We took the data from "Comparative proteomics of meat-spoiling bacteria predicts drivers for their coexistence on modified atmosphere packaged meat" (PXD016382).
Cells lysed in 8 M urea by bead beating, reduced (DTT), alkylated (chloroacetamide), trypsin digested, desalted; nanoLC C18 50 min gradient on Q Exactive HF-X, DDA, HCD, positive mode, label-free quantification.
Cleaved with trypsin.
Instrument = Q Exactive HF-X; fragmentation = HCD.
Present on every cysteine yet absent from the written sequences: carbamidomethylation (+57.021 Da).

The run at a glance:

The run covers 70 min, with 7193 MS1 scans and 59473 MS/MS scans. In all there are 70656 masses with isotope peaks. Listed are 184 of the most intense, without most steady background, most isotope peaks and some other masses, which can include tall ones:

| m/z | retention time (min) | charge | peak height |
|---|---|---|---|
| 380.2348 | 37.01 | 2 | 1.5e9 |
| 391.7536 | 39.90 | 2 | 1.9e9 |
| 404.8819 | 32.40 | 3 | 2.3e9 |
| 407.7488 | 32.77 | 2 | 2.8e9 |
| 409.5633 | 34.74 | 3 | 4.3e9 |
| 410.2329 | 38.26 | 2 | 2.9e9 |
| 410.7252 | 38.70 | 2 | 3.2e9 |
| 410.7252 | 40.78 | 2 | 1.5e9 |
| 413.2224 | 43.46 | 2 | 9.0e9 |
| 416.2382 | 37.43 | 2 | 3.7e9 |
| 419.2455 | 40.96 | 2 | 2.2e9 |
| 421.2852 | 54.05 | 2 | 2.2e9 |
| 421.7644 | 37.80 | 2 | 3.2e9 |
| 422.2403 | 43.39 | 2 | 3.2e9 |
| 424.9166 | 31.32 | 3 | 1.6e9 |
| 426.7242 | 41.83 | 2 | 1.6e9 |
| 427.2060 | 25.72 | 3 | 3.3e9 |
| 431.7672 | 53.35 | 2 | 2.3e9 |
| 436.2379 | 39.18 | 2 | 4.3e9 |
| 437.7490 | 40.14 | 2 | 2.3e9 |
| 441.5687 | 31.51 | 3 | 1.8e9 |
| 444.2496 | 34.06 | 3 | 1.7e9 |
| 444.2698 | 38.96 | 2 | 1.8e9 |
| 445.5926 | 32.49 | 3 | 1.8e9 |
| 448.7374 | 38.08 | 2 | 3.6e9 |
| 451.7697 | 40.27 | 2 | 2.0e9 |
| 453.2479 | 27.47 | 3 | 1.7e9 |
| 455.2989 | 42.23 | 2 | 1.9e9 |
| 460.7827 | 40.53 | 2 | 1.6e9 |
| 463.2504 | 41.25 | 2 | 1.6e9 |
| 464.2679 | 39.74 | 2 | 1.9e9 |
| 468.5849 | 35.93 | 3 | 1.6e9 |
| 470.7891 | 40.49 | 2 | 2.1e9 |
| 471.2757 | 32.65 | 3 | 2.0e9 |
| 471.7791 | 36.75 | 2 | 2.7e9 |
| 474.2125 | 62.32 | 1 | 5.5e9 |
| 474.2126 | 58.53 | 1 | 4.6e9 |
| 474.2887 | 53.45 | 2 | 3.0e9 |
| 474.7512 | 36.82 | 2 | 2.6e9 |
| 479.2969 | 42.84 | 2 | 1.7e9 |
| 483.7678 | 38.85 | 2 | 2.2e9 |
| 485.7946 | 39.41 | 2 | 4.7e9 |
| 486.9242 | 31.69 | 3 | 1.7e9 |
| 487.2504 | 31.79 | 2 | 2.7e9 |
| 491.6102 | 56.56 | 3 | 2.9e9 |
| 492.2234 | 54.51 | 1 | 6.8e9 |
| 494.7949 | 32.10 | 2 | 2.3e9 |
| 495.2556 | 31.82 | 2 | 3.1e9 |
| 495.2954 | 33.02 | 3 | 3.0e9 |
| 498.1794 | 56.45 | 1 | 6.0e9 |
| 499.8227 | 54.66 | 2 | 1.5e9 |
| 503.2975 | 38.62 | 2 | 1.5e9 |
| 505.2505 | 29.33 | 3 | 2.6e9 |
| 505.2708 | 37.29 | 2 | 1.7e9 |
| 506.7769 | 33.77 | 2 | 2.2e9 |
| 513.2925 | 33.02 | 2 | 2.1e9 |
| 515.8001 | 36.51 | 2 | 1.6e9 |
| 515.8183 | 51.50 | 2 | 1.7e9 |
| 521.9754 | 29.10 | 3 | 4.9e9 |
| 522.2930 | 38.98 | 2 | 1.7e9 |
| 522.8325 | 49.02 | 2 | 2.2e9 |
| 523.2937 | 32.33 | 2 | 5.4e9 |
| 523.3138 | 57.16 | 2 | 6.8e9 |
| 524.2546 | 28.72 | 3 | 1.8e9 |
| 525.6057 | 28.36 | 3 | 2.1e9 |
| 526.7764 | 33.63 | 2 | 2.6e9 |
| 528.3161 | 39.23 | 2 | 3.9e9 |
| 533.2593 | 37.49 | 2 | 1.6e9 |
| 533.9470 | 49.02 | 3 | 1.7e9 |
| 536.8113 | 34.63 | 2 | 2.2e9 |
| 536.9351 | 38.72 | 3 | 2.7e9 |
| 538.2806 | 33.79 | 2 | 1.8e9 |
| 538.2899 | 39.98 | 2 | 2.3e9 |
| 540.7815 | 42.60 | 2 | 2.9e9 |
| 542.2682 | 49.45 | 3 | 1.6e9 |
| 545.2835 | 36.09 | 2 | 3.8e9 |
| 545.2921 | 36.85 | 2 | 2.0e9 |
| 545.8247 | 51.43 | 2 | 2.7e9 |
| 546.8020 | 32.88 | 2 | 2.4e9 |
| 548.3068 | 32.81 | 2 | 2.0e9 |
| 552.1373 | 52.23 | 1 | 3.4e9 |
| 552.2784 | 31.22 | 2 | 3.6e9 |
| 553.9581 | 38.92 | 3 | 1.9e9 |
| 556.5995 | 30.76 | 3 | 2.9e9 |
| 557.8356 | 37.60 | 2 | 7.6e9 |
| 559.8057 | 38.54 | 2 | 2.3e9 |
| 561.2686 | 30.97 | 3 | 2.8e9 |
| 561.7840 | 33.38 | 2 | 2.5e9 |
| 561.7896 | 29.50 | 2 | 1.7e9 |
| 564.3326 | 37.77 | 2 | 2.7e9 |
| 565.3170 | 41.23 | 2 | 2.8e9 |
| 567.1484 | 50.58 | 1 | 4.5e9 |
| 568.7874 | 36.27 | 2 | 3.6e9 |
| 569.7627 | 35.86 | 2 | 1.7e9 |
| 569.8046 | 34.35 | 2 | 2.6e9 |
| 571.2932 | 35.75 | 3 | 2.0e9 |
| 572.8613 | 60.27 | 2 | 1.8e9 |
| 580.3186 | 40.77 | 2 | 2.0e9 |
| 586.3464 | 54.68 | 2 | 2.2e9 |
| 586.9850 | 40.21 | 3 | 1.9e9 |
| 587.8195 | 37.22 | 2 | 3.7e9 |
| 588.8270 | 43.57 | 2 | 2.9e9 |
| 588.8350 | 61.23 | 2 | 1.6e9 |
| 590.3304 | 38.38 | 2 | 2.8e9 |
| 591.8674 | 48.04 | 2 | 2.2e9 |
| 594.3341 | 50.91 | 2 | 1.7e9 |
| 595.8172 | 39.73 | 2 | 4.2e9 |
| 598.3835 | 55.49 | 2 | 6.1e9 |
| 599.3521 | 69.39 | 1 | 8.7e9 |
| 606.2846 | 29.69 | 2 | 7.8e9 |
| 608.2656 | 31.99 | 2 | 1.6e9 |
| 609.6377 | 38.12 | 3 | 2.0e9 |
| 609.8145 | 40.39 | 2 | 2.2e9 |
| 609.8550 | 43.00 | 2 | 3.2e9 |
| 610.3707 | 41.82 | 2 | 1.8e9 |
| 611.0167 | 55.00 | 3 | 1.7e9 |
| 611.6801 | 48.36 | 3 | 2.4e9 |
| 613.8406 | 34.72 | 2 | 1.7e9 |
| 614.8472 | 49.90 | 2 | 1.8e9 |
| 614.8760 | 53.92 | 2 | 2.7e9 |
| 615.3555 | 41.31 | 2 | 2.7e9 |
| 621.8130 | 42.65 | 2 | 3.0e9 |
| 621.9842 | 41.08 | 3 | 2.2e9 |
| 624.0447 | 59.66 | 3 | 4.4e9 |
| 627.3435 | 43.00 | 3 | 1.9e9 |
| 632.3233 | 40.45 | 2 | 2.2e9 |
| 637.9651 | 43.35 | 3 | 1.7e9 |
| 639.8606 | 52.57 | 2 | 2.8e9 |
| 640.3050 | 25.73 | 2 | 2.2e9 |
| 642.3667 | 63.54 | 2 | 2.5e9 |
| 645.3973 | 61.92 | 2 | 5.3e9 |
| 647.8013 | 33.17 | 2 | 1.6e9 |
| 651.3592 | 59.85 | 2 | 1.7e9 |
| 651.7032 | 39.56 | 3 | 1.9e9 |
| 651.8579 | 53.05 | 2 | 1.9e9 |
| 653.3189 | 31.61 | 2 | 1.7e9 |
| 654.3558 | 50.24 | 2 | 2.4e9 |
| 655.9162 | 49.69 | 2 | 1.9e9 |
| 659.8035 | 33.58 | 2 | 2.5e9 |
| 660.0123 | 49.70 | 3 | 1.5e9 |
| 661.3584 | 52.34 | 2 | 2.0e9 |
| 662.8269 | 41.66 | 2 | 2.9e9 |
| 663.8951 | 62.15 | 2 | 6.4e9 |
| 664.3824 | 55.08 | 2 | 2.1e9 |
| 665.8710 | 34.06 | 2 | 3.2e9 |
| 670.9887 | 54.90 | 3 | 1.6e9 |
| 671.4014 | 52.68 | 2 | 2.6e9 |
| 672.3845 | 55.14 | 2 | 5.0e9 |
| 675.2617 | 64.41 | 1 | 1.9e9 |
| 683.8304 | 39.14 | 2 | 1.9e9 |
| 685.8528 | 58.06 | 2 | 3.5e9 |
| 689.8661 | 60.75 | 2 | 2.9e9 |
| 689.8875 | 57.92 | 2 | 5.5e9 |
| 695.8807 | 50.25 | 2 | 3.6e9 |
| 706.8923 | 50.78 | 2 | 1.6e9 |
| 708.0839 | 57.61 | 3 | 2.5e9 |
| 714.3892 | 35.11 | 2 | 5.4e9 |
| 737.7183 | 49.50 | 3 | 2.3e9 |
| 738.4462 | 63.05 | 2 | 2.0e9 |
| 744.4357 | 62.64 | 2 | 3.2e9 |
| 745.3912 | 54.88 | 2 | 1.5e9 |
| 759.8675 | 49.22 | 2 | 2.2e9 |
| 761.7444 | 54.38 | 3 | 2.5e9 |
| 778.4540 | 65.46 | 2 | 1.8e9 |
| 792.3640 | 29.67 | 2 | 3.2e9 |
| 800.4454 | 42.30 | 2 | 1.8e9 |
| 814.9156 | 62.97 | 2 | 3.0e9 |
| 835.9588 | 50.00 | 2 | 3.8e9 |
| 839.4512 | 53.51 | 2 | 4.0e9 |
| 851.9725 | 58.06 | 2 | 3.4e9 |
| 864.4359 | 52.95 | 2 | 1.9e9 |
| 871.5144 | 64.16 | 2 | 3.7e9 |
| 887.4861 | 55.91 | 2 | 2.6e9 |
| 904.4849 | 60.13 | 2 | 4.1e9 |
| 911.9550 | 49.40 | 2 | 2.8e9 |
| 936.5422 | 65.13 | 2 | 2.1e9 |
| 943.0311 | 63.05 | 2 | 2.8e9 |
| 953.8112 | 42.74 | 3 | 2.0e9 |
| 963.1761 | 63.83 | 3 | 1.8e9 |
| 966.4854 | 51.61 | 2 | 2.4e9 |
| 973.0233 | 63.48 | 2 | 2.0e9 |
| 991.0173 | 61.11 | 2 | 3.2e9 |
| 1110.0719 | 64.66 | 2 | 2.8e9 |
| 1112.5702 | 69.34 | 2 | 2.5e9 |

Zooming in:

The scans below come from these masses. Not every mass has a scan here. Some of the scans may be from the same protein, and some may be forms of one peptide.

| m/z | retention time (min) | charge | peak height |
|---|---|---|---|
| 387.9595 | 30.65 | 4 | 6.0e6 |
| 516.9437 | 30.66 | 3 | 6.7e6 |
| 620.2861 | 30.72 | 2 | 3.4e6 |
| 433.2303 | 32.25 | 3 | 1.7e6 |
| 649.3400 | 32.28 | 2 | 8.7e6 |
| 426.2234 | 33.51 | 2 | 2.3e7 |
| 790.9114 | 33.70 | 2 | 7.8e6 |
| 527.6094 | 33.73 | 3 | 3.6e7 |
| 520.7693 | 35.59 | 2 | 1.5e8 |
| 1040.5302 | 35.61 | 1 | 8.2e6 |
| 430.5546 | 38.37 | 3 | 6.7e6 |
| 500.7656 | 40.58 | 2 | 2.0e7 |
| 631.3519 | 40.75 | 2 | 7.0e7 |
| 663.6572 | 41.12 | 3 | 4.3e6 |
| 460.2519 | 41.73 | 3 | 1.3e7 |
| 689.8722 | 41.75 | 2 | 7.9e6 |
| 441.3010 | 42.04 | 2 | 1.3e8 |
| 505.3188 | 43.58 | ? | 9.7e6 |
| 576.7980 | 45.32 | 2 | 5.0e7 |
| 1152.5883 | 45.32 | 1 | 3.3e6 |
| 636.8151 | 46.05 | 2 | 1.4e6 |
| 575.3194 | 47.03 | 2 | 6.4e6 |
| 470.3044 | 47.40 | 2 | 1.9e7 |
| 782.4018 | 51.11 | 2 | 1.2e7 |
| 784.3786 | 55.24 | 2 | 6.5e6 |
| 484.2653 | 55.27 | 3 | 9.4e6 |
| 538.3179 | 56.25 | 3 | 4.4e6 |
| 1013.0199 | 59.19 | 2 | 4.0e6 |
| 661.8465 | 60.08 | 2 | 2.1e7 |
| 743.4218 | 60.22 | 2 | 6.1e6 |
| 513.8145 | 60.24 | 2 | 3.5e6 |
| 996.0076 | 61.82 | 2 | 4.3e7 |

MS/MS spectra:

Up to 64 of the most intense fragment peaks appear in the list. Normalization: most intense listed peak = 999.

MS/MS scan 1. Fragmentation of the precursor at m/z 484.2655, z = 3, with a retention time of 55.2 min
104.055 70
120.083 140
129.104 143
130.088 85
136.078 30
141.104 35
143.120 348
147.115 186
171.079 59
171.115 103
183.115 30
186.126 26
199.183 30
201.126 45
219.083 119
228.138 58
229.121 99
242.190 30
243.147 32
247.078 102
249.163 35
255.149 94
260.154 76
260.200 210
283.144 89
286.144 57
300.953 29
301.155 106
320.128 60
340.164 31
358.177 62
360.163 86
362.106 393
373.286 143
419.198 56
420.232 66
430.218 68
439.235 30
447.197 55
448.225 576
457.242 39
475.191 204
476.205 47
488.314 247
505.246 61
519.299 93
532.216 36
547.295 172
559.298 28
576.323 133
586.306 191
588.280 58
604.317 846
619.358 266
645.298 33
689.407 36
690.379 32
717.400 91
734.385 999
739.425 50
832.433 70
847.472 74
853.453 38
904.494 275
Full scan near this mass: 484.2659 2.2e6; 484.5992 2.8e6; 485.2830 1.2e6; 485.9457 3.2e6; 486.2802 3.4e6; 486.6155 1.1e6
Fragment assignments: 104.055 = imm(M), 120.083 = imm(F), 129.104 = y1-H2O, 130.088 = y1-NH3, 143.120 = GI-CO internal, 147.115 = y1, 171.115 = GI internal, 186.126 = b2, 201.126 = ID-CO internal, 219.083 = DM-CO internal, 229.121 = ID internal, 242.190 = y2-H2O, 247.078 = DM internal, 260.200 = y2, 283.144 = b3-H2O, 286.144 = GID internal, 301.155 = b3, 320.128 = GDF internal, 360.163 = IDM internal, 362.106 = DMD internal, 373.286 = y3, 419.198 = GDFV internal, 420.232 = a4, 430.218 = b4-H2O, 448.225 = b4, 475.191 = IDMD internal, 488.314 = y4, 519.299 = a5, 547.295 = b5, 576.323 = a6, 586.306 = b6-H2O, 604.317 = b6, 619.358 = y5, 689.407 = a7, 717.400 = b7, 734.385 = y6, 832.433 = b8, 847.472 = y7, 904.494 = y8
Peptide call: KGDFVGIDMDLLK (0.99)

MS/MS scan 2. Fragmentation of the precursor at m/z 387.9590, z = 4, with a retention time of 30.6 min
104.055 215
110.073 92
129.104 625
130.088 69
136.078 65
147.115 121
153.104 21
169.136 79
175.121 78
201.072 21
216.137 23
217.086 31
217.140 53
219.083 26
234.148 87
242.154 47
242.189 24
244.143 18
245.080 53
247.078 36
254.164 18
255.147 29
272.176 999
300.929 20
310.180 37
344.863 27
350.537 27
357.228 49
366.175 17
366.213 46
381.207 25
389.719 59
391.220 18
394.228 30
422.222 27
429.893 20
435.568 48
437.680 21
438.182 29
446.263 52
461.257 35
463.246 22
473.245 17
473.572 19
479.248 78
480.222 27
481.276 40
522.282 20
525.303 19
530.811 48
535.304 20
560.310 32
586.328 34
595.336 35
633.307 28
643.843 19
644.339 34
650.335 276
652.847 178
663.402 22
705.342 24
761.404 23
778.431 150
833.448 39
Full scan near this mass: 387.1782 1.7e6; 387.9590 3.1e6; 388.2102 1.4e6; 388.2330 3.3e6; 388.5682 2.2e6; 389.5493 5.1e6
Fragment assignments: 104.055 = imm(M), 129.104 = y1-H2O, 130.088 = y1-NH3, 147.115 = y1, 216.137 = y2-H2O, 217.140 = a2, 234.148 = y2, 435.568 = y11+++, 479.248 = y12+++, 481.276 = y8++, 530.811 = y9++, 586.328 = y10-H2O++, 595.336 = y10++, 643.843 = y11-H2O++, 644.339 = y11-NH3++, 652.847 = y11++, 833.448 = y7
Peptide call: LMDEVKKDENISK (0.99)

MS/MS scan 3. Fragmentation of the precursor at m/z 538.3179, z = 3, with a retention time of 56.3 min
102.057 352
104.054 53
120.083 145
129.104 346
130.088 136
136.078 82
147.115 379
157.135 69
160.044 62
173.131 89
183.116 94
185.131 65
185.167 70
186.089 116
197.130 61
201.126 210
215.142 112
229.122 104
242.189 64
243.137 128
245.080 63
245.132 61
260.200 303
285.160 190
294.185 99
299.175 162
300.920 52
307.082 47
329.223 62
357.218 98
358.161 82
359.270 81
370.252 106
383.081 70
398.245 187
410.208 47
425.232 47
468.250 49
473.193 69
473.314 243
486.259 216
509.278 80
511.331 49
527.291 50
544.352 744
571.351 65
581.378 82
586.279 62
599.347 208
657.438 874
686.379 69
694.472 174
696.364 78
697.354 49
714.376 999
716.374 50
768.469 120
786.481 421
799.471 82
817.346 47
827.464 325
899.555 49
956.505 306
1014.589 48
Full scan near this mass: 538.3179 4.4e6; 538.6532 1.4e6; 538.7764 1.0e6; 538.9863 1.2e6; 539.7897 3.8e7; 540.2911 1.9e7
Fragment assignments: 102.057 = imm(E), 129.104 = y1-H2O, 130.088 = y1-NH3, 147.115 = y1, 157.135 = LA-CO internal, 185.131 = LA internal, 186.089 = AN internal, 201.126 = ID-CO internal, 215.142 = EI-CO internal, 229.122 = ID internal, 242.189 = b2, 243.137 = EI internal, 245.080 = DE internal, 260.200 = y2, 285.160 = ANV internal, 299.175 = LAN internal, 329.223 = y6++, 357.218 = b3, 359.270 = y3, 398.245 = LANV internal, 468.250 = b4-H2O, 473.193 = DEID internal, 473.314 = y4, 486.259 = b4, 544.352 = y5, 571.351 = a5, 599.347 = b5, 657.438 = y6, 686.379 = y12++, 696.364 = b6-H2O, 697.354 = b6-NH3, 714.376 = b6, 768.469 = y7-H2O, 786.481 = y7, 799.471 = a7, 827.464 = b7, 956.505 = b8, 1014.589 = y9
Peptide call: KIDEIDLELANVIK (0.99)

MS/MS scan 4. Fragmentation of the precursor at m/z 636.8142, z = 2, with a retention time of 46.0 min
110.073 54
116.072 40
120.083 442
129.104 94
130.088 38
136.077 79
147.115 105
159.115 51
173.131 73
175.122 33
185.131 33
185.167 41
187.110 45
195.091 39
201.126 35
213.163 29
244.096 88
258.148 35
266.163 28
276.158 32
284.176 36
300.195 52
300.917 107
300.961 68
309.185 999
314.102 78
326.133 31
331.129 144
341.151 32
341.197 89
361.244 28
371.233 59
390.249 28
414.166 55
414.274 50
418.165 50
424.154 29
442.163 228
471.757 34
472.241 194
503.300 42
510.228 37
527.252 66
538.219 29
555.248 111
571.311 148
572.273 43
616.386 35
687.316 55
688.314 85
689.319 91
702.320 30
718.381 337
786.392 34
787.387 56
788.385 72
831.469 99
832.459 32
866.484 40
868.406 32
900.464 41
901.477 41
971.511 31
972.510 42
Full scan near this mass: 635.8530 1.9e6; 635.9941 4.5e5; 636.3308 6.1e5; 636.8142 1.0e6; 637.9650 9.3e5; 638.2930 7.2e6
Fragment assignments: 110.073 = imm(H), 120.083 = imm(F), 129.104 = y1-H2O, 130.088 = y1-NH3, 147.115 = y1, 266.163 = y2-H2O, 284.176 = y2, 314.102 = b3, 326.133 = MGH internal, 331.129 = SDQ internal, 341.197 = y3, 414.166 = a4, 424.154 = b4-H2O, 442.163 = b4, 471.757 = y8-NH3++, 472.241 = y4, 527.252 = a5, 538.219 = b5-NH3, 555.248 = b5, 571.311 = y5, 702.320 = b6, 718.381 = y6, 831.469 = y7
Peptide call: [Gln->pyro-Glu]-QSDQIFVMGHK (0.99)

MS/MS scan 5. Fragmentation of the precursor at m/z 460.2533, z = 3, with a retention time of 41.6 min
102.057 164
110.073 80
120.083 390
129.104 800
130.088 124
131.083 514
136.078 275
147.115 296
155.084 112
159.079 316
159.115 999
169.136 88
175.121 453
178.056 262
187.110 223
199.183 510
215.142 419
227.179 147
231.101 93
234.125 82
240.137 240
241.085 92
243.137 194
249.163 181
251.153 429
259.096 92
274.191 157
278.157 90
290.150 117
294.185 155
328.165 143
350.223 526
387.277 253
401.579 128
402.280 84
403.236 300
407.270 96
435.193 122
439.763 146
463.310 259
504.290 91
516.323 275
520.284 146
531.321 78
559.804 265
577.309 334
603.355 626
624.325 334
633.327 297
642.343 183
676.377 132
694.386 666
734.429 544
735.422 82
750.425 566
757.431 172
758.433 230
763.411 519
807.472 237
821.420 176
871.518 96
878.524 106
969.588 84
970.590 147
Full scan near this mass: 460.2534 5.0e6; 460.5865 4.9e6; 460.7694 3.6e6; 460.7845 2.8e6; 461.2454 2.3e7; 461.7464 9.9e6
Fragment assignments: 102.057 = imm(E), 120.083 = imm(F), 175.121 = y1, 215.142 = a2, 243.137 = b2, 290.150 = y2, 403.236 = y3, 439.763 = y7++, 504.290 = y8++, 516.323 = y4, 559.804 = y9-H2O++, 603.355 = y5, 624.325 = y10-H2O++, 633.327 = y10++, 750.425 = y6, 878.524 = y7
Peptide call: IEEEKFSIIDR (0.99)
Likely interfering peptide: ILYEAAIK/2 at m/z 460.78, with 147.115 = y1, 227.179 = b2, 402.280 = y4, 531.321 = y5, 694.386 = y6, 807.472 = y7

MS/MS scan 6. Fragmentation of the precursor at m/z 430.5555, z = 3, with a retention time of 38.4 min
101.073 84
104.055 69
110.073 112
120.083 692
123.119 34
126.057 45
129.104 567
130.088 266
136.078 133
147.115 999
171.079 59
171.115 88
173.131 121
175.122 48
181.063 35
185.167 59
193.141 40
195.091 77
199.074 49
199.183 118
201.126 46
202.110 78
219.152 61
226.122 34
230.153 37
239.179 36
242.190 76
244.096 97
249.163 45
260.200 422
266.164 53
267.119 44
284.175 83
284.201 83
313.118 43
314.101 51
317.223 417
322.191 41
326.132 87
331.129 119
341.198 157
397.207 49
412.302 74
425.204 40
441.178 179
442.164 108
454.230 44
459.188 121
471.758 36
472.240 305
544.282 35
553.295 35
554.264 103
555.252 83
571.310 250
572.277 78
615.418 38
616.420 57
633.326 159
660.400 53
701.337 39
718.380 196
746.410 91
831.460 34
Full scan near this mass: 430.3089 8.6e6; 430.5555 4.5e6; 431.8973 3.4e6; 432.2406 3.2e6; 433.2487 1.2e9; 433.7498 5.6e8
Compared with scan 4, this peptide measures about 17.03 Da heavier. Recurring here: that scan's y1, y2, y3, y4, y5, y6 and y7. Moved by the same mass: scan 4's b3 to 331.129, b4 to 459.188, b5 to 572.277.
Fragment assignments: 101.073 = a1, 104.055 = imm(M), 110.073 = imm(H), 120.083 = imm(F), 129.104 = y1-H2O, 130.088 = y1-NH3, 147.115 = y1, 195.091 = GH internal, 199.074 = b2-NH3, 244.096 = DQ internal, 266.164 = y2-H2O, 284.175 = y2, 313.118 = b3-H2O, 314.101 = b3-NH3, 326.132 = MGH internal, 331.129 = b3, 341.198 = y3, 425.204 = VMGH internal, 441.178 = b4-H2O, 442.164 = b4-NH3, 454.230 = y4-H2O, 459.188 = b4, 471.758 = y8-NH3++, 472.240 = y4, 544.282 = a5, 554.264 = b5-H2O, 555.252 = b5-NH3, 571.310 = y5, 572.277 = b5, 701.337 = b6-H2O, 718.380 = y6, 831.460 = y7
Peptide call: QSDQIFVMGHK (0.99)

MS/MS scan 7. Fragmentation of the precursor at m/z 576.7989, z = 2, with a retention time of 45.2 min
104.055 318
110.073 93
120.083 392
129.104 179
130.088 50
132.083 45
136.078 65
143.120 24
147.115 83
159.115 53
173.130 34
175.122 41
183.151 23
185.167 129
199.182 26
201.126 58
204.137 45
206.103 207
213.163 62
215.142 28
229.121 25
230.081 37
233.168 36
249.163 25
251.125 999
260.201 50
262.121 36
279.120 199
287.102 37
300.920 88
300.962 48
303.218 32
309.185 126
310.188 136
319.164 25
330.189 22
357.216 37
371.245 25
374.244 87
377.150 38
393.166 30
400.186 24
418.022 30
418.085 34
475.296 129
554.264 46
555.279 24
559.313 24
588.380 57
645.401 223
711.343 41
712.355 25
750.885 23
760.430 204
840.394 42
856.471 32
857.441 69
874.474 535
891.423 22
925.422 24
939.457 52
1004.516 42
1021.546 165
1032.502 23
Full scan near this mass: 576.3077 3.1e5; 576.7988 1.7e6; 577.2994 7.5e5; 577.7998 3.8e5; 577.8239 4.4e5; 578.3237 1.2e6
Fragment assignments: 104.055 = imm(M), 120.083 = imm(F), 129.104 = y1-H2O, 130.088 = y1-NH3, 147.115 = y1, 215.142 = LT internal, 230.081 = ND internal, 251.125 = a2, 260.201 = y2, 262.121 = FN internal, 279.120 = b2, 287.102 = NDG internal, 357.216 = y3-NH3, 374.244 = y3, 377.150 = FND internal, 393.166 = b3, 400.186 = NDGL internal, 475.296 = y4, 588.380 = y5, 645.401 = y6, 760.430 = y7, 856.471 = y8-H2O, 857.441 = y8-NH3, 874.474 = y8, 1004.516 = y9-NH3, 1021.546 = y9
Peptide call: MFNDGLTNLK (0.99)

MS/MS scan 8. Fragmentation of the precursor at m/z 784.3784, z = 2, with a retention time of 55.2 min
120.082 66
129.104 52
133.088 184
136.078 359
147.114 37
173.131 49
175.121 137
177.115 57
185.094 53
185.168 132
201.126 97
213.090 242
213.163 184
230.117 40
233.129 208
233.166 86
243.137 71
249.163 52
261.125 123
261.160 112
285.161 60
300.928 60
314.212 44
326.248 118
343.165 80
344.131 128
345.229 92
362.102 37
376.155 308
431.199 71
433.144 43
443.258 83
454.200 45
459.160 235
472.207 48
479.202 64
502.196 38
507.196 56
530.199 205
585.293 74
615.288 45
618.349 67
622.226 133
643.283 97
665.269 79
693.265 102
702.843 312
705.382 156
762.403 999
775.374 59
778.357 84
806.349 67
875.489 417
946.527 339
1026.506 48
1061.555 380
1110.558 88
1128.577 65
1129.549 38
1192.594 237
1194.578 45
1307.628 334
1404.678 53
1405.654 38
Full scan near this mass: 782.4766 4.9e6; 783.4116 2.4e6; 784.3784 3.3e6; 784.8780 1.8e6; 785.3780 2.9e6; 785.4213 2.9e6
Fragment assignments: 136.078 = imm(Y), 175.121 = y1, 185.094 = PD-CO internal, 213.090 = PD internal, 233.129 = a2, 261.125 = b2, 344.131 = PDM internal, 345.229 = y3, 376.155 = b3, 431.199 = MDAI internal, 433.144 = DMDA internal, 459.160 = PDMD internal, 479.202 = a4, 507.196 = b4, 530.199 = PDMDA internal, 618.349 = y5, 622.226 = b5, 643.283 = PDMDAI internal, 665.269 = a6, 693.265 = b6, 702.843 = y13++, 705.382 = y6, 762.403 = y7, 775.374 = prec-H2O++, 778.357 = a7, 806.349 = b7, 875.489 = y8, 946.527 = y9, 1061.555 = y10, 1192.594 = y11, 1307.628 = y12, 1404.678 = y13
Peptide call: YPDMDAIGSCLGIR (0.99)

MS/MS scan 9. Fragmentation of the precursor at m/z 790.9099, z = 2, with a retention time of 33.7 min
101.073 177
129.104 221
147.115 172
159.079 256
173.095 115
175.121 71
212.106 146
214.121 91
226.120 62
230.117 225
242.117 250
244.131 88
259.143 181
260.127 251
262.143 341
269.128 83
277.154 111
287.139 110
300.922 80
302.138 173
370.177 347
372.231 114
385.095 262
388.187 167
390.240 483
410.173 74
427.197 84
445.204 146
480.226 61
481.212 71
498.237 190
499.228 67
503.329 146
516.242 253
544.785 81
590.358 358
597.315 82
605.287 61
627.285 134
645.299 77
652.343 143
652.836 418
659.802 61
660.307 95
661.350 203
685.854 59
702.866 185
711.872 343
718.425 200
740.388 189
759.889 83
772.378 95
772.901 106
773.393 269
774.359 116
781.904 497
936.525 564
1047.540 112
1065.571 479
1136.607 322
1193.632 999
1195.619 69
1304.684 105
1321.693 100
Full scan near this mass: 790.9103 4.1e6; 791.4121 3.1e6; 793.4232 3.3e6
Fragment assignments: 101.073 = imm(Q), 129.104 = y1-H2O, 147.115 = y1, 159.079 = b2, 212.106 = TQ-H2O internal, 230.117 = TQ internal, 242.117 = b3-H2O, 244.131 = y2-H2O, 260.127 = b3, 262.143 = y2, 269.128 = GTQ-H2O internal, 287.139 = GTQ internal, 370.177 = b4-H2O, 372.231 = y3-H2O, 388.187 = b4, 390.240 = y3, 427.197 = b5-H2O, 498.237 = b6-H2O, 503.329 = y4, 590.358 = y5, 597.315 = y11++, 627.285 = b7-H2O, 652.343 = y12-H2O++, 652.836 = y12-NH3++, 661.350 = y12++, 702.866 = y13-H2O++, 711.872 = y13++, 718.425 = y6, 740.388 = y14++, 774.359 = b8-H2O, 781.904 = prec-H2O++, 936.525 = y8, 1065.571 = y9, 1136.607 = y10, 1193.632 = y11, 1321.693 = y12
Peptide call: TGTQGAEFAQSIKDK (0.99)

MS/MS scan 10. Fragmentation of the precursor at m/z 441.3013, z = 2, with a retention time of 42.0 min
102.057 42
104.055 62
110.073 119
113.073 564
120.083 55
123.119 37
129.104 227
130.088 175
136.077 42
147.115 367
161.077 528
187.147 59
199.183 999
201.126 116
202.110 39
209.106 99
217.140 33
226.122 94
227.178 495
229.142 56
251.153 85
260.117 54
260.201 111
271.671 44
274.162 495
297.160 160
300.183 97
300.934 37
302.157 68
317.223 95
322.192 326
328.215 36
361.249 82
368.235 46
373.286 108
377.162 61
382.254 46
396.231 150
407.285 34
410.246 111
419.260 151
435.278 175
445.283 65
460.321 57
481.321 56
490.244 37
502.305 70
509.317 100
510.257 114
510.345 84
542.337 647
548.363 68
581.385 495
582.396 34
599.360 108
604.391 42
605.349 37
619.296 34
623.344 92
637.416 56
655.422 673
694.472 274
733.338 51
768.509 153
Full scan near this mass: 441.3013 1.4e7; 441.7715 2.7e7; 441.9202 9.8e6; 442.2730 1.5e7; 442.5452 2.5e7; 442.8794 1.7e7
Fragment assignments: 129.104 = y1-H2O, 130.088 = y1-NH3, 147.115 = y1, 199.183 = a2, 227.178 = b2, 271.671 = y5++, 297.160 = PQA internal, 317.223 = y3, 328.215 = y6++, 396.231 = PQAV internal, 410.246 = LPQA internal, 445.283 = y4, 542.337 = y5, 655.422 = y6, 768.509 = y7
Peptide call: IILPQAVK (0.99)

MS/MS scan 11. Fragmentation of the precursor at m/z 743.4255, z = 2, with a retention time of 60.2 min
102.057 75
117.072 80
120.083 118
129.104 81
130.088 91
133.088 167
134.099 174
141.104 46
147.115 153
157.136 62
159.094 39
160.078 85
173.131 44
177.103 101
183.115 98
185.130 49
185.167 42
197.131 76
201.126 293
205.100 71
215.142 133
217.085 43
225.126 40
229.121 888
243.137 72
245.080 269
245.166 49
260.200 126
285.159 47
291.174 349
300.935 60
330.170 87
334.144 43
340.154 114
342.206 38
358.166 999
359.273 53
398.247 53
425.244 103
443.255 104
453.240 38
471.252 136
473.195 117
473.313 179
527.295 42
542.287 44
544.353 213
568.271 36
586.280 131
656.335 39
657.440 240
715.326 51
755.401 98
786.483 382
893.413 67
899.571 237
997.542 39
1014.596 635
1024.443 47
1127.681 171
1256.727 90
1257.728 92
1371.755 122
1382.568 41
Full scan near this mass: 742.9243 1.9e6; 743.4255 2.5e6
Fragment assignments: 102.057 = imm(E), 129.104 = y1-H2O, 130.088 = y1-NH3, 147.115 = y1, 157.136 = LA-CO internal, 185.130 = LA internal, 201.126 = a2, 215.142 = EI-CO internal, 217.085 = DE-CO internal, 225.126 = EI-H2O internal, 229.121 = b2, 243.137 = EI internal, 245.080 = DE internal, 260.200 = y2, 285.159 = ANV internal, 330.170 = a3, 340.154 = b3-H2O, 342.206 = IDL internal, 358.166 = b3, 359.273 = y3, 398.247 = LANV internal, 443.255 = a4, 453.240 = b4-H2O, 471.252 = b4, 473.195 = DEID internal, 473.313 = y4, 544.353 = y5, 568.271 = b5-H2O, 586.280 = b5, 657.440 = y6, 786.483 = y7, 899.571 = y8, 1014.596 = y9, 1127.681 = y10, 1256.727 = y11, 1257.728 = y11 M+1, 1371.755 = y12
Peptide call: IDEIDLELANVIK at M+1 (0.99)

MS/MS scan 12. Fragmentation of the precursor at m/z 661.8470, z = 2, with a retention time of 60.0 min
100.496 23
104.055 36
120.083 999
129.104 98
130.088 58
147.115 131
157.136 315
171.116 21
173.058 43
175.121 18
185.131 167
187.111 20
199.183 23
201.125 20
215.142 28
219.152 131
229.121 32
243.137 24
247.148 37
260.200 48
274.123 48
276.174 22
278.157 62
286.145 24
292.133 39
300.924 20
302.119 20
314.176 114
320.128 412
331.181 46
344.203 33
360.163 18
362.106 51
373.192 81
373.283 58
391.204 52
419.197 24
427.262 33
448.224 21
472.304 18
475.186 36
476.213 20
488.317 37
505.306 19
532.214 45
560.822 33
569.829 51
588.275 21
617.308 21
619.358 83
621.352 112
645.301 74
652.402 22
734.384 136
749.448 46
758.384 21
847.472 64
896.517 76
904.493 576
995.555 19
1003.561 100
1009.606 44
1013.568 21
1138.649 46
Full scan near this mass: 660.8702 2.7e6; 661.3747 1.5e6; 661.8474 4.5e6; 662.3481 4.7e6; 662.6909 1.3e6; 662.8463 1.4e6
Against scan 1, the neutral mass is about 128.10 Da lighter. Shared peaks include that scan's y1, y2, y3, y4, y5, y6, y7 and y8. Moved by the same mass: scan 1's b3 to 173.058 (b2 here), b4 to 320.128 (b3 here), b5 to 419.197 (b4 here).
Fragment assignments: 104.055 = imm(M), 120.083 = imm(F), 129.104 = y1-H2O, 130.088 = y1-NH3, 147.115 = y1, 171.116 = GI internal, 173.058 = b2, 201.125 = ID-CO internal, 219.152 = FV-CO internal, 229.121 = ID internal, 247.148 = FV internal, 260.200 = y2, 286.145 = GID internal, 292.133 = a3, 302.119 = b3-H2O, 320.128 = b3, 360.163 = IDM internal, 362.106 = DMD internal, 373.283 = y3, 391.204 = a4, 419.197 = b4, 488.317 = y4, 619.358 = y5, 734.384 = y6, 847.472 = y7, 904.493 = y8, 1003.561 = y9
Peptide call: GDFVGIDMDLLK (0.99)

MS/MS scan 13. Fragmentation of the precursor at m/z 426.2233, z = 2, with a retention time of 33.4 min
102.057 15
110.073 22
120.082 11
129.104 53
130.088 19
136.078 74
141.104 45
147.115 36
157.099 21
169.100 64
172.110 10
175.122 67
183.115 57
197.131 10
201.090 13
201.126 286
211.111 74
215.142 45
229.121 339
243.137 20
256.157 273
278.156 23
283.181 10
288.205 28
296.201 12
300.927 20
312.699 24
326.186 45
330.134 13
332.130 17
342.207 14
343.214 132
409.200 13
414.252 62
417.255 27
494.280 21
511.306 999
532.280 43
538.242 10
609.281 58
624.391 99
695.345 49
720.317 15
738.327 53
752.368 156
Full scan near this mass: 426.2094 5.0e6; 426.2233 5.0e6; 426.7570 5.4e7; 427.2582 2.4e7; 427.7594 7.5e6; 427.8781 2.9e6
Fragment assignments: 102.057 = imm(E), 129.104 = a2, 136.078 = imm(Y), 157.099 = b2, 175.122 = y1, 288.205 = y2, 417.255 = y3, 532.280 = y4, 695.345 = y5, 752.368 = y6
Peptide call: VGYDEIR (0.90)

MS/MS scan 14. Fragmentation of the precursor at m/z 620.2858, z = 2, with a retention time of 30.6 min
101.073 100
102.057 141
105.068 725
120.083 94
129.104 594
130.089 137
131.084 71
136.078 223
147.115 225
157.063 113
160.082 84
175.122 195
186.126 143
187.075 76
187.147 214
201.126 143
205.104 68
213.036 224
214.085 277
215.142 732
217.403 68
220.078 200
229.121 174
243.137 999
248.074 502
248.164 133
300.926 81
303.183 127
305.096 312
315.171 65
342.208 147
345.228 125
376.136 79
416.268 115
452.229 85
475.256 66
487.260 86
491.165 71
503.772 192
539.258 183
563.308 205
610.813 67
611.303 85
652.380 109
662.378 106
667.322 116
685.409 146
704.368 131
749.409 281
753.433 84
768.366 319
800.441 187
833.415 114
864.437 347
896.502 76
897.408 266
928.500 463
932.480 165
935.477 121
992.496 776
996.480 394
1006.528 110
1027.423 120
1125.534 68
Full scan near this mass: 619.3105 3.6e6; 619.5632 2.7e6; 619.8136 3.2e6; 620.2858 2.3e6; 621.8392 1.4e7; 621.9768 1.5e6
Fragment assignments: 101.073 = imm(Q), 175.122 = y1, 220.078 = a2, 248.074 = b2, 303.183 = y2, 305.096 = b3, 376.136 = b4, 416.268 = y3, 491.165 = b5, 563.308 = y4, 662.378 = y5, 685.409 = y6-CH4SO, 749.409 = y6, 800.441 = y7-CH4SO, 864.437 = y7, 928.500 = y9-CH4SO, 935.477 = y8, 992.496 = y9
Peptide call: SCGADSVM[Oxidation]IQR (0.99)
Likely interfering peptide: IEVETQSTM[Oxidation]GK/2 at m/z 619.81, with 147.115 = y1, 243.137 = b2, 342.208 = b3, 452.229 = y4, 539.258 = y5, 667.322 = y6, 768.366 = y7, 897.408 = y8, 996.480 = y9, 1125.534 = y10

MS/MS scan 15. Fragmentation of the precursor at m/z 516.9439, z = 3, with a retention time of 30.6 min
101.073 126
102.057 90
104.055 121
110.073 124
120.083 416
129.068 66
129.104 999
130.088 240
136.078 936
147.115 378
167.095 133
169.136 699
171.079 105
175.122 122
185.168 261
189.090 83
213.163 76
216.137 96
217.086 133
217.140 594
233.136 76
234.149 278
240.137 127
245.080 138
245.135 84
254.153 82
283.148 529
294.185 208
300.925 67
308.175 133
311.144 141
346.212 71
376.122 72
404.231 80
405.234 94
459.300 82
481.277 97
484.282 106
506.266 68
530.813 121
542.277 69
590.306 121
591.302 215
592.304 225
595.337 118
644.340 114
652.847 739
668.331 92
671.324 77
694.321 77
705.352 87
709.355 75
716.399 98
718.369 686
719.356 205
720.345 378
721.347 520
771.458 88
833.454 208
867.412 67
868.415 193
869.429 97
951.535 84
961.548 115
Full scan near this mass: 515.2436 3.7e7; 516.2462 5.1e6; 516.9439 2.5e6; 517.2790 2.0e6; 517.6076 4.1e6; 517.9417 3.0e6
Same neutral mass as scan 2, in a different charge state and at about the same time. The peaks in common include scan 2's y1, y2, y7, y8++, y9++, y10++ and y11++.
Fragment assignments: 102.057 = imm(E), 104.055 = imm(M), 129.104 = y1-H2O, 130.088 = y1-NH3, 147.115 = y1, 216.137 = y2-H2O, 217.140 = a2, 234.149 = y2, 245.135 = b2, 376.122 = MDE internal, 481.277 = y8++, 530.813 = y9++, 595.337 = y10++, 644.340 = y11-NH3++, 652.847 = y11++, 705.352 = y6, 718.369 = y12++, 833.454 = y7, 961.548 = y8
Peptide call: LMDEVKKDENISK (0.99)

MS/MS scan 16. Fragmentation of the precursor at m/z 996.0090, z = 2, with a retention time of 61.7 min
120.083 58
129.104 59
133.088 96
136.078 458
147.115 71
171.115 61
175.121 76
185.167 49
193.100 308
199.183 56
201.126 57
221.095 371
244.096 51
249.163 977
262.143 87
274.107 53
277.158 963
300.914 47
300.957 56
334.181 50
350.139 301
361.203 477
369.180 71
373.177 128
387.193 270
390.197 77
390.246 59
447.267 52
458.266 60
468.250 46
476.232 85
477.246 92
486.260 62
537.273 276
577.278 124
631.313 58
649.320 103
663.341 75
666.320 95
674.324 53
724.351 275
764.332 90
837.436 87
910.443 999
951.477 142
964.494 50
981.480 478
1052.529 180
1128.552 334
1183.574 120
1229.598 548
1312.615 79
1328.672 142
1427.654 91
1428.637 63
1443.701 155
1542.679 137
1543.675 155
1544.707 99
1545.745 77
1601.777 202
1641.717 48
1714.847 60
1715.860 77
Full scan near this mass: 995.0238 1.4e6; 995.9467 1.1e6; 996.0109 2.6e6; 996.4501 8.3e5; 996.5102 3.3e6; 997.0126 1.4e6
Fragment assignments: 120.083 = imm(F), 129.104 = y1-H2O, 136.078 = imm(Y), 147.115 = y1, 171.115 = IG internal, 201.126 = VT internal, 244.096 = QD internal, 249.163 = a2, 262.143 = y2, 274.107 = GTD internal, 277.158 = b2, 373.177 = y3-NH3, 387.193 = IGTD internal, 390.246 = b3, 447.267 = b4, 537.273 = y4, 663.341 = b6, 666.320 = y5, 764.332 = PFEFQD internal, 910.443 = y7, 981.480 = y8, 1128.552 = y9, 1229.598 = y10, 1328.672 = y11, 1443.701 = y12, 1601.777 = y14, 1714.847 = y15, 1715.860 = y15 M+1
Peptide call: YIIGTDVTFAPFEFQDK (0.99)

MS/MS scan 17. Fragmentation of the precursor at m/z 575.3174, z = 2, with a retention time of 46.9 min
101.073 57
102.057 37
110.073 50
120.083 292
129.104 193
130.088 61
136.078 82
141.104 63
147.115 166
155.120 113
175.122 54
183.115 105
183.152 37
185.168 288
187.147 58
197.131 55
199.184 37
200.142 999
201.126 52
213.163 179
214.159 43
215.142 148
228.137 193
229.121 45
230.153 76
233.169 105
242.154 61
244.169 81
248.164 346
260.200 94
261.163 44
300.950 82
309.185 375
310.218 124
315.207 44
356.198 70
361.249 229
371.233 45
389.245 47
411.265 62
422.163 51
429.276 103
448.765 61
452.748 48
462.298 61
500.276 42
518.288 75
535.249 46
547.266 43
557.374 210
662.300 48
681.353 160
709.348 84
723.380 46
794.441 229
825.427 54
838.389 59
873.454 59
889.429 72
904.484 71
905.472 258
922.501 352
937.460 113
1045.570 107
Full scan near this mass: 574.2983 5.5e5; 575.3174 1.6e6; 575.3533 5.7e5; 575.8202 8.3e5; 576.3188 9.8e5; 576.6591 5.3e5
Fragment assignments: 101.073 = imm(Q), 102.057 = imm(E), 129.104 = y1-H2O, 130.088 = y1-NH3, 136.078 = imm(Y), 147.115 = y1, 200.142 = a2, 228.137 = b2, 260.200 = y2, 356.198 = b3, 371.233 = y3-H2O, 389.245 = y3, 422.163 = YEE internal, 452.748 = y7-H2O++, 500.276 = y4-H2O, 518.288 = y4, 535.249 = LYEE internal, 681.353 = y5, 794.441 = y6, 904.484 = y7-H2O, 905.472 = y7-NH3, 922.501 = y7
Peptide call: NIQLYEEIK (0.50); else NIQLYEELK (0.50)
I/L variants: identical fragment masses.

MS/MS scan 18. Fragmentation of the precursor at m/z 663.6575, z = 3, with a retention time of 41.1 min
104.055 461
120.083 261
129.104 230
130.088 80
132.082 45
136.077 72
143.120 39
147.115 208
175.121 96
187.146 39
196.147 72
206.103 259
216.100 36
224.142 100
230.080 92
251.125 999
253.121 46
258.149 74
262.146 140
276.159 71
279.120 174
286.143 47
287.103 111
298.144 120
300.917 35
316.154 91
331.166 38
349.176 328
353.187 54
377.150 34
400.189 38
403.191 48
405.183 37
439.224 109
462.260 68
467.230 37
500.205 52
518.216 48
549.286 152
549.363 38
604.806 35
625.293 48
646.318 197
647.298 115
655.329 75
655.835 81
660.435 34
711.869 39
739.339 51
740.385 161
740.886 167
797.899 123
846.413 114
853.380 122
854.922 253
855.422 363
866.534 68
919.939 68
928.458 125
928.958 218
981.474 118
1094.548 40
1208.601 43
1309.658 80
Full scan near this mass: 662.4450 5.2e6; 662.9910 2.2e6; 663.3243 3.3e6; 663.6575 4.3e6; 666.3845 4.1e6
Fragment assignments: 104.055 = imm(M), 120.083 = imm(F), 129.104 = y1-H2O, 130.088 = y1-NH3, 136.077 = imm(Y), 147.115 = y1, 216.100 = TN internal, 230.080 = ND internal, 251.125 = a2, 258.149 = y2-H2O, 276.159 = y2, 279.120 = b2, 286.143 = DGL internal, 287.103 = NDG internal, 377.150 = FND internal, 400.189 = NDGL internal, 439.224 = y3, 604.806 = y10++, 625.293 = y5, 646.318 = y11-H2O++, 655.329 = y11++, 655.835 = y11++ M+1, 711.869 = y12++, 739.339 = y6, 740.385 = y13++, 740.886 = y13++ M+1, 797.899 = y14++, 846.413 = y15-NH3++, 853.380 = y7, 854.922 = y15++, 855.422 = y15++ M+1, 919.939 = y16-NH3++, 928.458 = y16++, 928.958 = y16++ M+1, 981.474 = y8, 1208.601 = y10, 1309.658 = y11
Peptide call: MFNDGLTNLKNNGEYEK at M+2 (0.99)

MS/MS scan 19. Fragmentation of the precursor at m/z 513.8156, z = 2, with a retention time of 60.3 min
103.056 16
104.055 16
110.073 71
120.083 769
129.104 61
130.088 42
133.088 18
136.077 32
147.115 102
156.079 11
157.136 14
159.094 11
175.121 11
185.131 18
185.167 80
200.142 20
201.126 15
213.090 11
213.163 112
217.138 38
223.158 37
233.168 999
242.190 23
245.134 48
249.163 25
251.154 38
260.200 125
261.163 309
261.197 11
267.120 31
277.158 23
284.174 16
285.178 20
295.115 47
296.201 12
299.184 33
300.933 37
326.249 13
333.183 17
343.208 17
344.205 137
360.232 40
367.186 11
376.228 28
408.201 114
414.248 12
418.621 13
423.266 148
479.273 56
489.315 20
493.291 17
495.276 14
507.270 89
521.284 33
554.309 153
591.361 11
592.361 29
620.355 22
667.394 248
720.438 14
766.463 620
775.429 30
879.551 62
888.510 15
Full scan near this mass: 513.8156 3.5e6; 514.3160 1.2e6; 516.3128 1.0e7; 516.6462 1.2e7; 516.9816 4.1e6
Fragment assignments: 104.055 = imm(M), 120.083 = imm(F), 129.104 = y1-H2O, 130.088 = y1-NH3, 136.077 = imm(Y), 147.115 = y1, 185.167 = IV-CO internal, 213.163 = IV internal, 217.138 = LM-CO internal, 233.168 = a2, 242.190 = y2-H2O, 245.134 = LM internal, 249.163 = YL-CO internal, 260.200 = y2, 261.163 = b2, 267.120 = MY-CO internal, 277.158 = YL internal, 295.115 = MY internal, 326.249 = IVL internal, 344.205 = VLM internal, 360.232 = b3, 408.201 = LMY internal, 423.266 = y3, 507.270 = VLMY internal, 521.284 = LMYL internal, 554.309 = y4, 667.394 = y5, 766.463 = y6, 879.551 = y7
Peptide call: FIVLMYLK (0.99)

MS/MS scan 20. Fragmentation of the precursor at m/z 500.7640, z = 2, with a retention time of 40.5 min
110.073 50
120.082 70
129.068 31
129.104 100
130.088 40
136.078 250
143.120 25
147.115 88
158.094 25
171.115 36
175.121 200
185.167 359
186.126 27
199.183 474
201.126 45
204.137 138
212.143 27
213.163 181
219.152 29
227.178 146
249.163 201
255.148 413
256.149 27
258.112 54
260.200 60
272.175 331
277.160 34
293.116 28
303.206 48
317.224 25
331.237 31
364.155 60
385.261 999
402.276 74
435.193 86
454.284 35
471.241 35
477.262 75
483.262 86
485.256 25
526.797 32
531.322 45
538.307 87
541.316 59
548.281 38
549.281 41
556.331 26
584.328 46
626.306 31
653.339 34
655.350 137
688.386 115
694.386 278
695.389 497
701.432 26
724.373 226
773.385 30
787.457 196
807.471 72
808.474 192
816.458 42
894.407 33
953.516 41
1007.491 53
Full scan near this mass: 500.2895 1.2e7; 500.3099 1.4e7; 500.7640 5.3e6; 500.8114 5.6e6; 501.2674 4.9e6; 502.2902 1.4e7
Fragment assignments: 136.078 = imm(Y), 158.094 = y1-NH3, 175.121 = y1, 249.163 = a2, 277.160 = b2, 538.307 = y4, 724.373 = y6
Peptide call: YIADLSYR (0.75)

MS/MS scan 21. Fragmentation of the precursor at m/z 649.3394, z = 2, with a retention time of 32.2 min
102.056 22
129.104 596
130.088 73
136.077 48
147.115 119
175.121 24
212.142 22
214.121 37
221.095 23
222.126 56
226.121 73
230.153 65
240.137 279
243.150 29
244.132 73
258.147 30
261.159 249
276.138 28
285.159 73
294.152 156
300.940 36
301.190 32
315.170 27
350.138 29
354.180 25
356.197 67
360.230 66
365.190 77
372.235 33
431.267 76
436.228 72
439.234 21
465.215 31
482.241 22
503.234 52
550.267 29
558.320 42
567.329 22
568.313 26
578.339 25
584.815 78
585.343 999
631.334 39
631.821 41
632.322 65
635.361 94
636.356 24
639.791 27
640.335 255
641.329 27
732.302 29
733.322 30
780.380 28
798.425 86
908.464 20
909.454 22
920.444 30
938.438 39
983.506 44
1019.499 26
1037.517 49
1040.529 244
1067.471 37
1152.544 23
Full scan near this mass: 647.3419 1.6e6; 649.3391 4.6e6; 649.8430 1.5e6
Fragment assignments: 102.056 = a1, 129.104 = y1-H2O, 130.088 = y1-NH3, 136.077 = imm(Y), 147.115 = y1, 214.121 = VN internal, 221.095 = YG internal, 230.153 = a2, 240.137 = b2-H2O, 243.150 = y2-H2O, 244.132 = y2-NH3, 258.147 = b2, 261.159 = y2, 276.138 = GFA internal, 285.159 = AVN internal, 315.170 = b3, 354.180 = b4-H2O, 360.230 = y3, 431.267 = y4, 482.241 = b5-H2O, 578.339 = y5, 584.815 = y11++, 635.361 = y6, 640.335 = prec-H2O++, 798.425 = y7, 909.454 = y8-NH3, 920.444 = b9-H2O, 938.438 = b9, 983.506 = y9, 1019.499 = b10-H2O, 1037.517 = b10, 1040.529 = y10
Peptide call: EKGGQYGFAVNK (0.99)

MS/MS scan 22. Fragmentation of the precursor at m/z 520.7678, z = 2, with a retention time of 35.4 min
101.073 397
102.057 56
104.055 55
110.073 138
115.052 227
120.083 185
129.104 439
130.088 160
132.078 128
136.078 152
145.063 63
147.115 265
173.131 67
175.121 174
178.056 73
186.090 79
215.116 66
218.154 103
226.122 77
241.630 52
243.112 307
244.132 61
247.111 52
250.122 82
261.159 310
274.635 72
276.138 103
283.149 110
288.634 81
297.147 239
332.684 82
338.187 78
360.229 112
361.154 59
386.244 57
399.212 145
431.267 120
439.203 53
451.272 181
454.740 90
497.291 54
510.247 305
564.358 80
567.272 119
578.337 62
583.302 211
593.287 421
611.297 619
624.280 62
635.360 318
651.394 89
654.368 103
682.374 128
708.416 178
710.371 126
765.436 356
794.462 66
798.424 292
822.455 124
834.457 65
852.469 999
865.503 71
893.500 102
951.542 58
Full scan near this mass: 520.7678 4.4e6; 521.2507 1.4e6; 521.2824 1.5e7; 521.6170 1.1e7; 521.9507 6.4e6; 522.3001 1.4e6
Compared with scan 21, the neutral mass is about 257.14 Da lighter. Shared peaks include that scan's y1, y2, y3, y4, y5, y6 and y7.
Fragment assignments: 101.073 = imm(Q), 115.052 = b2, 120.083 = imm(F), 129.104 = y1-H2O, 130.088 = y1-NH3, 136.078 = imm(Y), 147.115 = y1, 215.116 = a3, 243.112 = b3, 244.132 = y2-NH3, 261.159 = y2, 276.138 = GFA internal, 360.229 = y3, 431.267 = y4, 439.203 = YGFA internal, 578.337 = y5, 635.360 = y6, 798.424 = y7
Peptide call: GGQYGFAVNK (0.99)

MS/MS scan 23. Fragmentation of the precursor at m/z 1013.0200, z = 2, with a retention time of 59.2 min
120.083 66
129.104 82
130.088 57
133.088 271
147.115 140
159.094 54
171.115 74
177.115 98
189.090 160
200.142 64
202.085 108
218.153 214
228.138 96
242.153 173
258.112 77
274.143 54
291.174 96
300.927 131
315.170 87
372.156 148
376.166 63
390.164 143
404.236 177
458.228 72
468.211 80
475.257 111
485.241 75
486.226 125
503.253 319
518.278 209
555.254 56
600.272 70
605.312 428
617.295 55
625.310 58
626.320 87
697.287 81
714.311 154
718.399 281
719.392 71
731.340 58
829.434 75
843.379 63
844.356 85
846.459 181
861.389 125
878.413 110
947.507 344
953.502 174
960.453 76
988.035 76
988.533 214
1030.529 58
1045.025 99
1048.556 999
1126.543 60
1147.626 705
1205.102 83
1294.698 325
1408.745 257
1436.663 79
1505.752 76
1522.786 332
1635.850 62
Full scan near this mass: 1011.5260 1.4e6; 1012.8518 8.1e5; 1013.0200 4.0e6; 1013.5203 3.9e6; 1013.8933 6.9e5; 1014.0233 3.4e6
Fragment assignments: 120.083 = imm(F), 129.104 = y1-H2O, 130.088 = y1-NH3, 147.115 = y1, 159.094 = imm(W), 189.090 = b2, 200.142 = y2-H2O, 202.085 = SN internal, 218.153 = y2, 228.138 = NL internal, 242.153 = QL internal, 258.112 = b3-H2O, 315.170 = SNL internal, 372.156 = b4-H2O, 376.166 = NNF internal, 390.164 = b4, 404.236 = y3, 475.257 = a5, 485.241 = b5-H2O, 486.226 = b5-NH3, 503.253 = b5, 518.278 = y4, 600.272 = b6-NH3, 605.312 = y5, 617.295 = b6, 714.311 = b7-NH3, 718.399 = y6, 731.340 = b7, 829.434 = y7-NH3, 846.459 = y7, 861.389 = b8-NH3, 878.413 = b8, 947.507 = y8, 960.453 = b9-NH3, 1048.556 = y9, 1147.626 = y10, 1294.698 = y11, 1408.745 = y12, 1505.752 = y13-NH3, 1522.786 = y13
Peptide call: STSNLNNFVTTQLSNWAK (0.99)

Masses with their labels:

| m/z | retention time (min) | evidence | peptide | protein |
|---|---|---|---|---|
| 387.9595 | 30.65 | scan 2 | LMDEVKKDENISK | Cyclic-di-AMP phosphodiesterase (A0A7Z8G5G7) |
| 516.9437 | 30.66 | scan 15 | LMDEVKKDENISK | Cyclic-di-AMP phosphodiesterase (A0A7Z8G5G7) |
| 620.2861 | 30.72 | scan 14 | SCGADSVM[Oxidation]IQR | Cyclic-di-AMP phosphodiesterase (A0A7Z8G5G7) |
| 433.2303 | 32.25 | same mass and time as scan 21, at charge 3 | EKGGQYGFAVNK | Amino acid ABC transporter substrate-binding protein/permease (A0A5F0MVD8) |
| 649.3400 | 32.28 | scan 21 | EKGGQYGFAVNK | Amino acid ABC transporter substrate-binding protein/permease (A0A5F0MVD8) |
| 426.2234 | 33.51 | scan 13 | VGYDEIR | DNA-directed RNA polymerase beta subunit (A0AAW8R7G1) |
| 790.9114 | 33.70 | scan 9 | TGTQGAEFAQSIKDK | Amino acid ABC transporter substrate-binding protein/permease (A0A5F0MVD8) |
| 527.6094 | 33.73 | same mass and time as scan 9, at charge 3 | TGTQGAEFAQSIKDK | Amino acid ABC transporter substrate-binding protein/permease (A0A5F0MVD8) |
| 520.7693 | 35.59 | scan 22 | GGQYGFAVNK | Amino acid ABC transporter substrate-binding protein/permease (A0A5F0MVD8) |
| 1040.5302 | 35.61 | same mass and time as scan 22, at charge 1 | GGQYGFAVNK | Amino acid ABC transporter substrate-binding protein/permease (A0A5F0MVD8) |
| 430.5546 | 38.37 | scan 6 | QSDQIFVMGHK | Cyclic-di-AMP phosphodiesterase (A0A7Z8G5G7) |
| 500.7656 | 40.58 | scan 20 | YIADLSYR (uncertain) | Cyclic-di-AMP phosphodiesterase (A0A7Z8G5G7), if the peptide is right |
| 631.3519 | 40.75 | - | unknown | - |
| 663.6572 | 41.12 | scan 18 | MFNDGLTNLKNNGEYEK at M+2 | Amino acid ABC transporter substrate-binding protein/permease (A0A5F0MVD8) |
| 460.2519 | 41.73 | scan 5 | IEEEKFSIIDR | Cyclic-di-AMP phosphodiesterase (A0A7Z8G5G7) |
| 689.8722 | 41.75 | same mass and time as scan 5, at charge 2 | IEEEKFSIIDR | Cyclic-di-AMP phosphodiesterase (A0A7Z8G5G7) |
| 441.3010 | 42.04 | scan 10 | IILPQAVK | Amino acid ABC transporter substrate-binding protein/permease (A0A5F0MVD8) |
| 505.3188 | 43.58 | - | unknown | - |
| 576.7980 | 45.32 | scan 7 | MFNDGLTNLK | Amino acid ABC transporter substrate-binding protein/permease (A0A5F0MVD8) |
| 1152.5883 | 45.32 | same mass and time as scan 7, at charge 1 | MFNDGLTNLK | Amino acid ABC transporter substrate-binding protein/permease (A0A5F0MVD8) |
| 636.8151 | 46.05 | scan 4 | [Gln->pyro-Glu]-QSDQIFVMGHK | Cyclic-di-AMP phosphodiesterase (A0A7Z8G5G7) |
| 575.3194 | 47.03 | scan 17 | NIQLYEEIK (I or L uncertain) | DNA-directed RNA polymerase beta subunit (A0AAW8R7G1) |
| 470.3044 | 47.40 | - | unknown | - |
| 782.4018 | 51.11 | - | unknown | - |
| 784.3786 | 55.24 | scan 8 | YPDMDAIGSCLGIR | Cyclic-di-AMP phosphodiesterase (A0A7Z8G5G7) |
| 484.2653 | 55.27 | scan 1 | KGDFVGIDMDLLK | Amino acid ABC transporter substrate-binding protein/permease (A0A5F0MVD8) |
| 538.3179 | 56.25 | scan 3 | KIDEIDLELANVIK | Cyclic-di-AMP phosphodiesterase (A0A7Z8G5G7) |
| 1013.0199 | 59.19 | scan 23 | STSNLNNFVTTQLSNWAK | Cyclic-di-AMP phosphodiesterase (A0A7Z8G5G7) |
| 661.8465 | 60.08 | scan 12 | GDFVGIDMDLLK | Amino acid ABC transporter substrate-binding protein/permease (A0A5F0MVD8) |
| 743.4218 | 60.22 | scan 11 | IDEIDLELANVIK at M+1 | Cyclic-di-AMP phosphodiesterase (A0A7Z8G5G7) |
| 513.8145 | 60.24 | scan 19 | FIVLMYLK | Cyclic-di-AMP phosphodiesterase (A0A7Z8G5G7) |
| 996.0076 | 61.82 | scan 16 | YIIGTDVTFAPFEFQDK | Amino acid ABC transporter substrate-binding protein/permease (A0A5F0MVD8) |

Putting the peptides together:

- Scans 1, 7, 9, 10, 12, 16, 18, 21 and 22: 9 peptides of Amino acid ABC transporter substrate-binding protein/permease (MX635_01295, A0A5F0MVD8). These scans cover residues 37-66, 149-163, 213-224, 233-249 and 400-407 of its 480 residues.
- Scans 2, 3, 4, 5, 6, 8, 11, 14, 15, 19 and 23: 9 peptides of Cyclic-di-AMP phosphodiesterase (CKN69_02550, A0A7Z8G5G7). These scans cover residues 125-138, 207-224, 238-245, 250-260, 347-371, 397-409 and 532-542 of its 666 residues. Scan 20 may belong here too.
- Scans 13 and 17: 2 peptides of DNA-directed RNA polymerase beta subunit (MX635_04805, A0AAW8R7G1). These scans cover residues 101-116 of its 122 residues.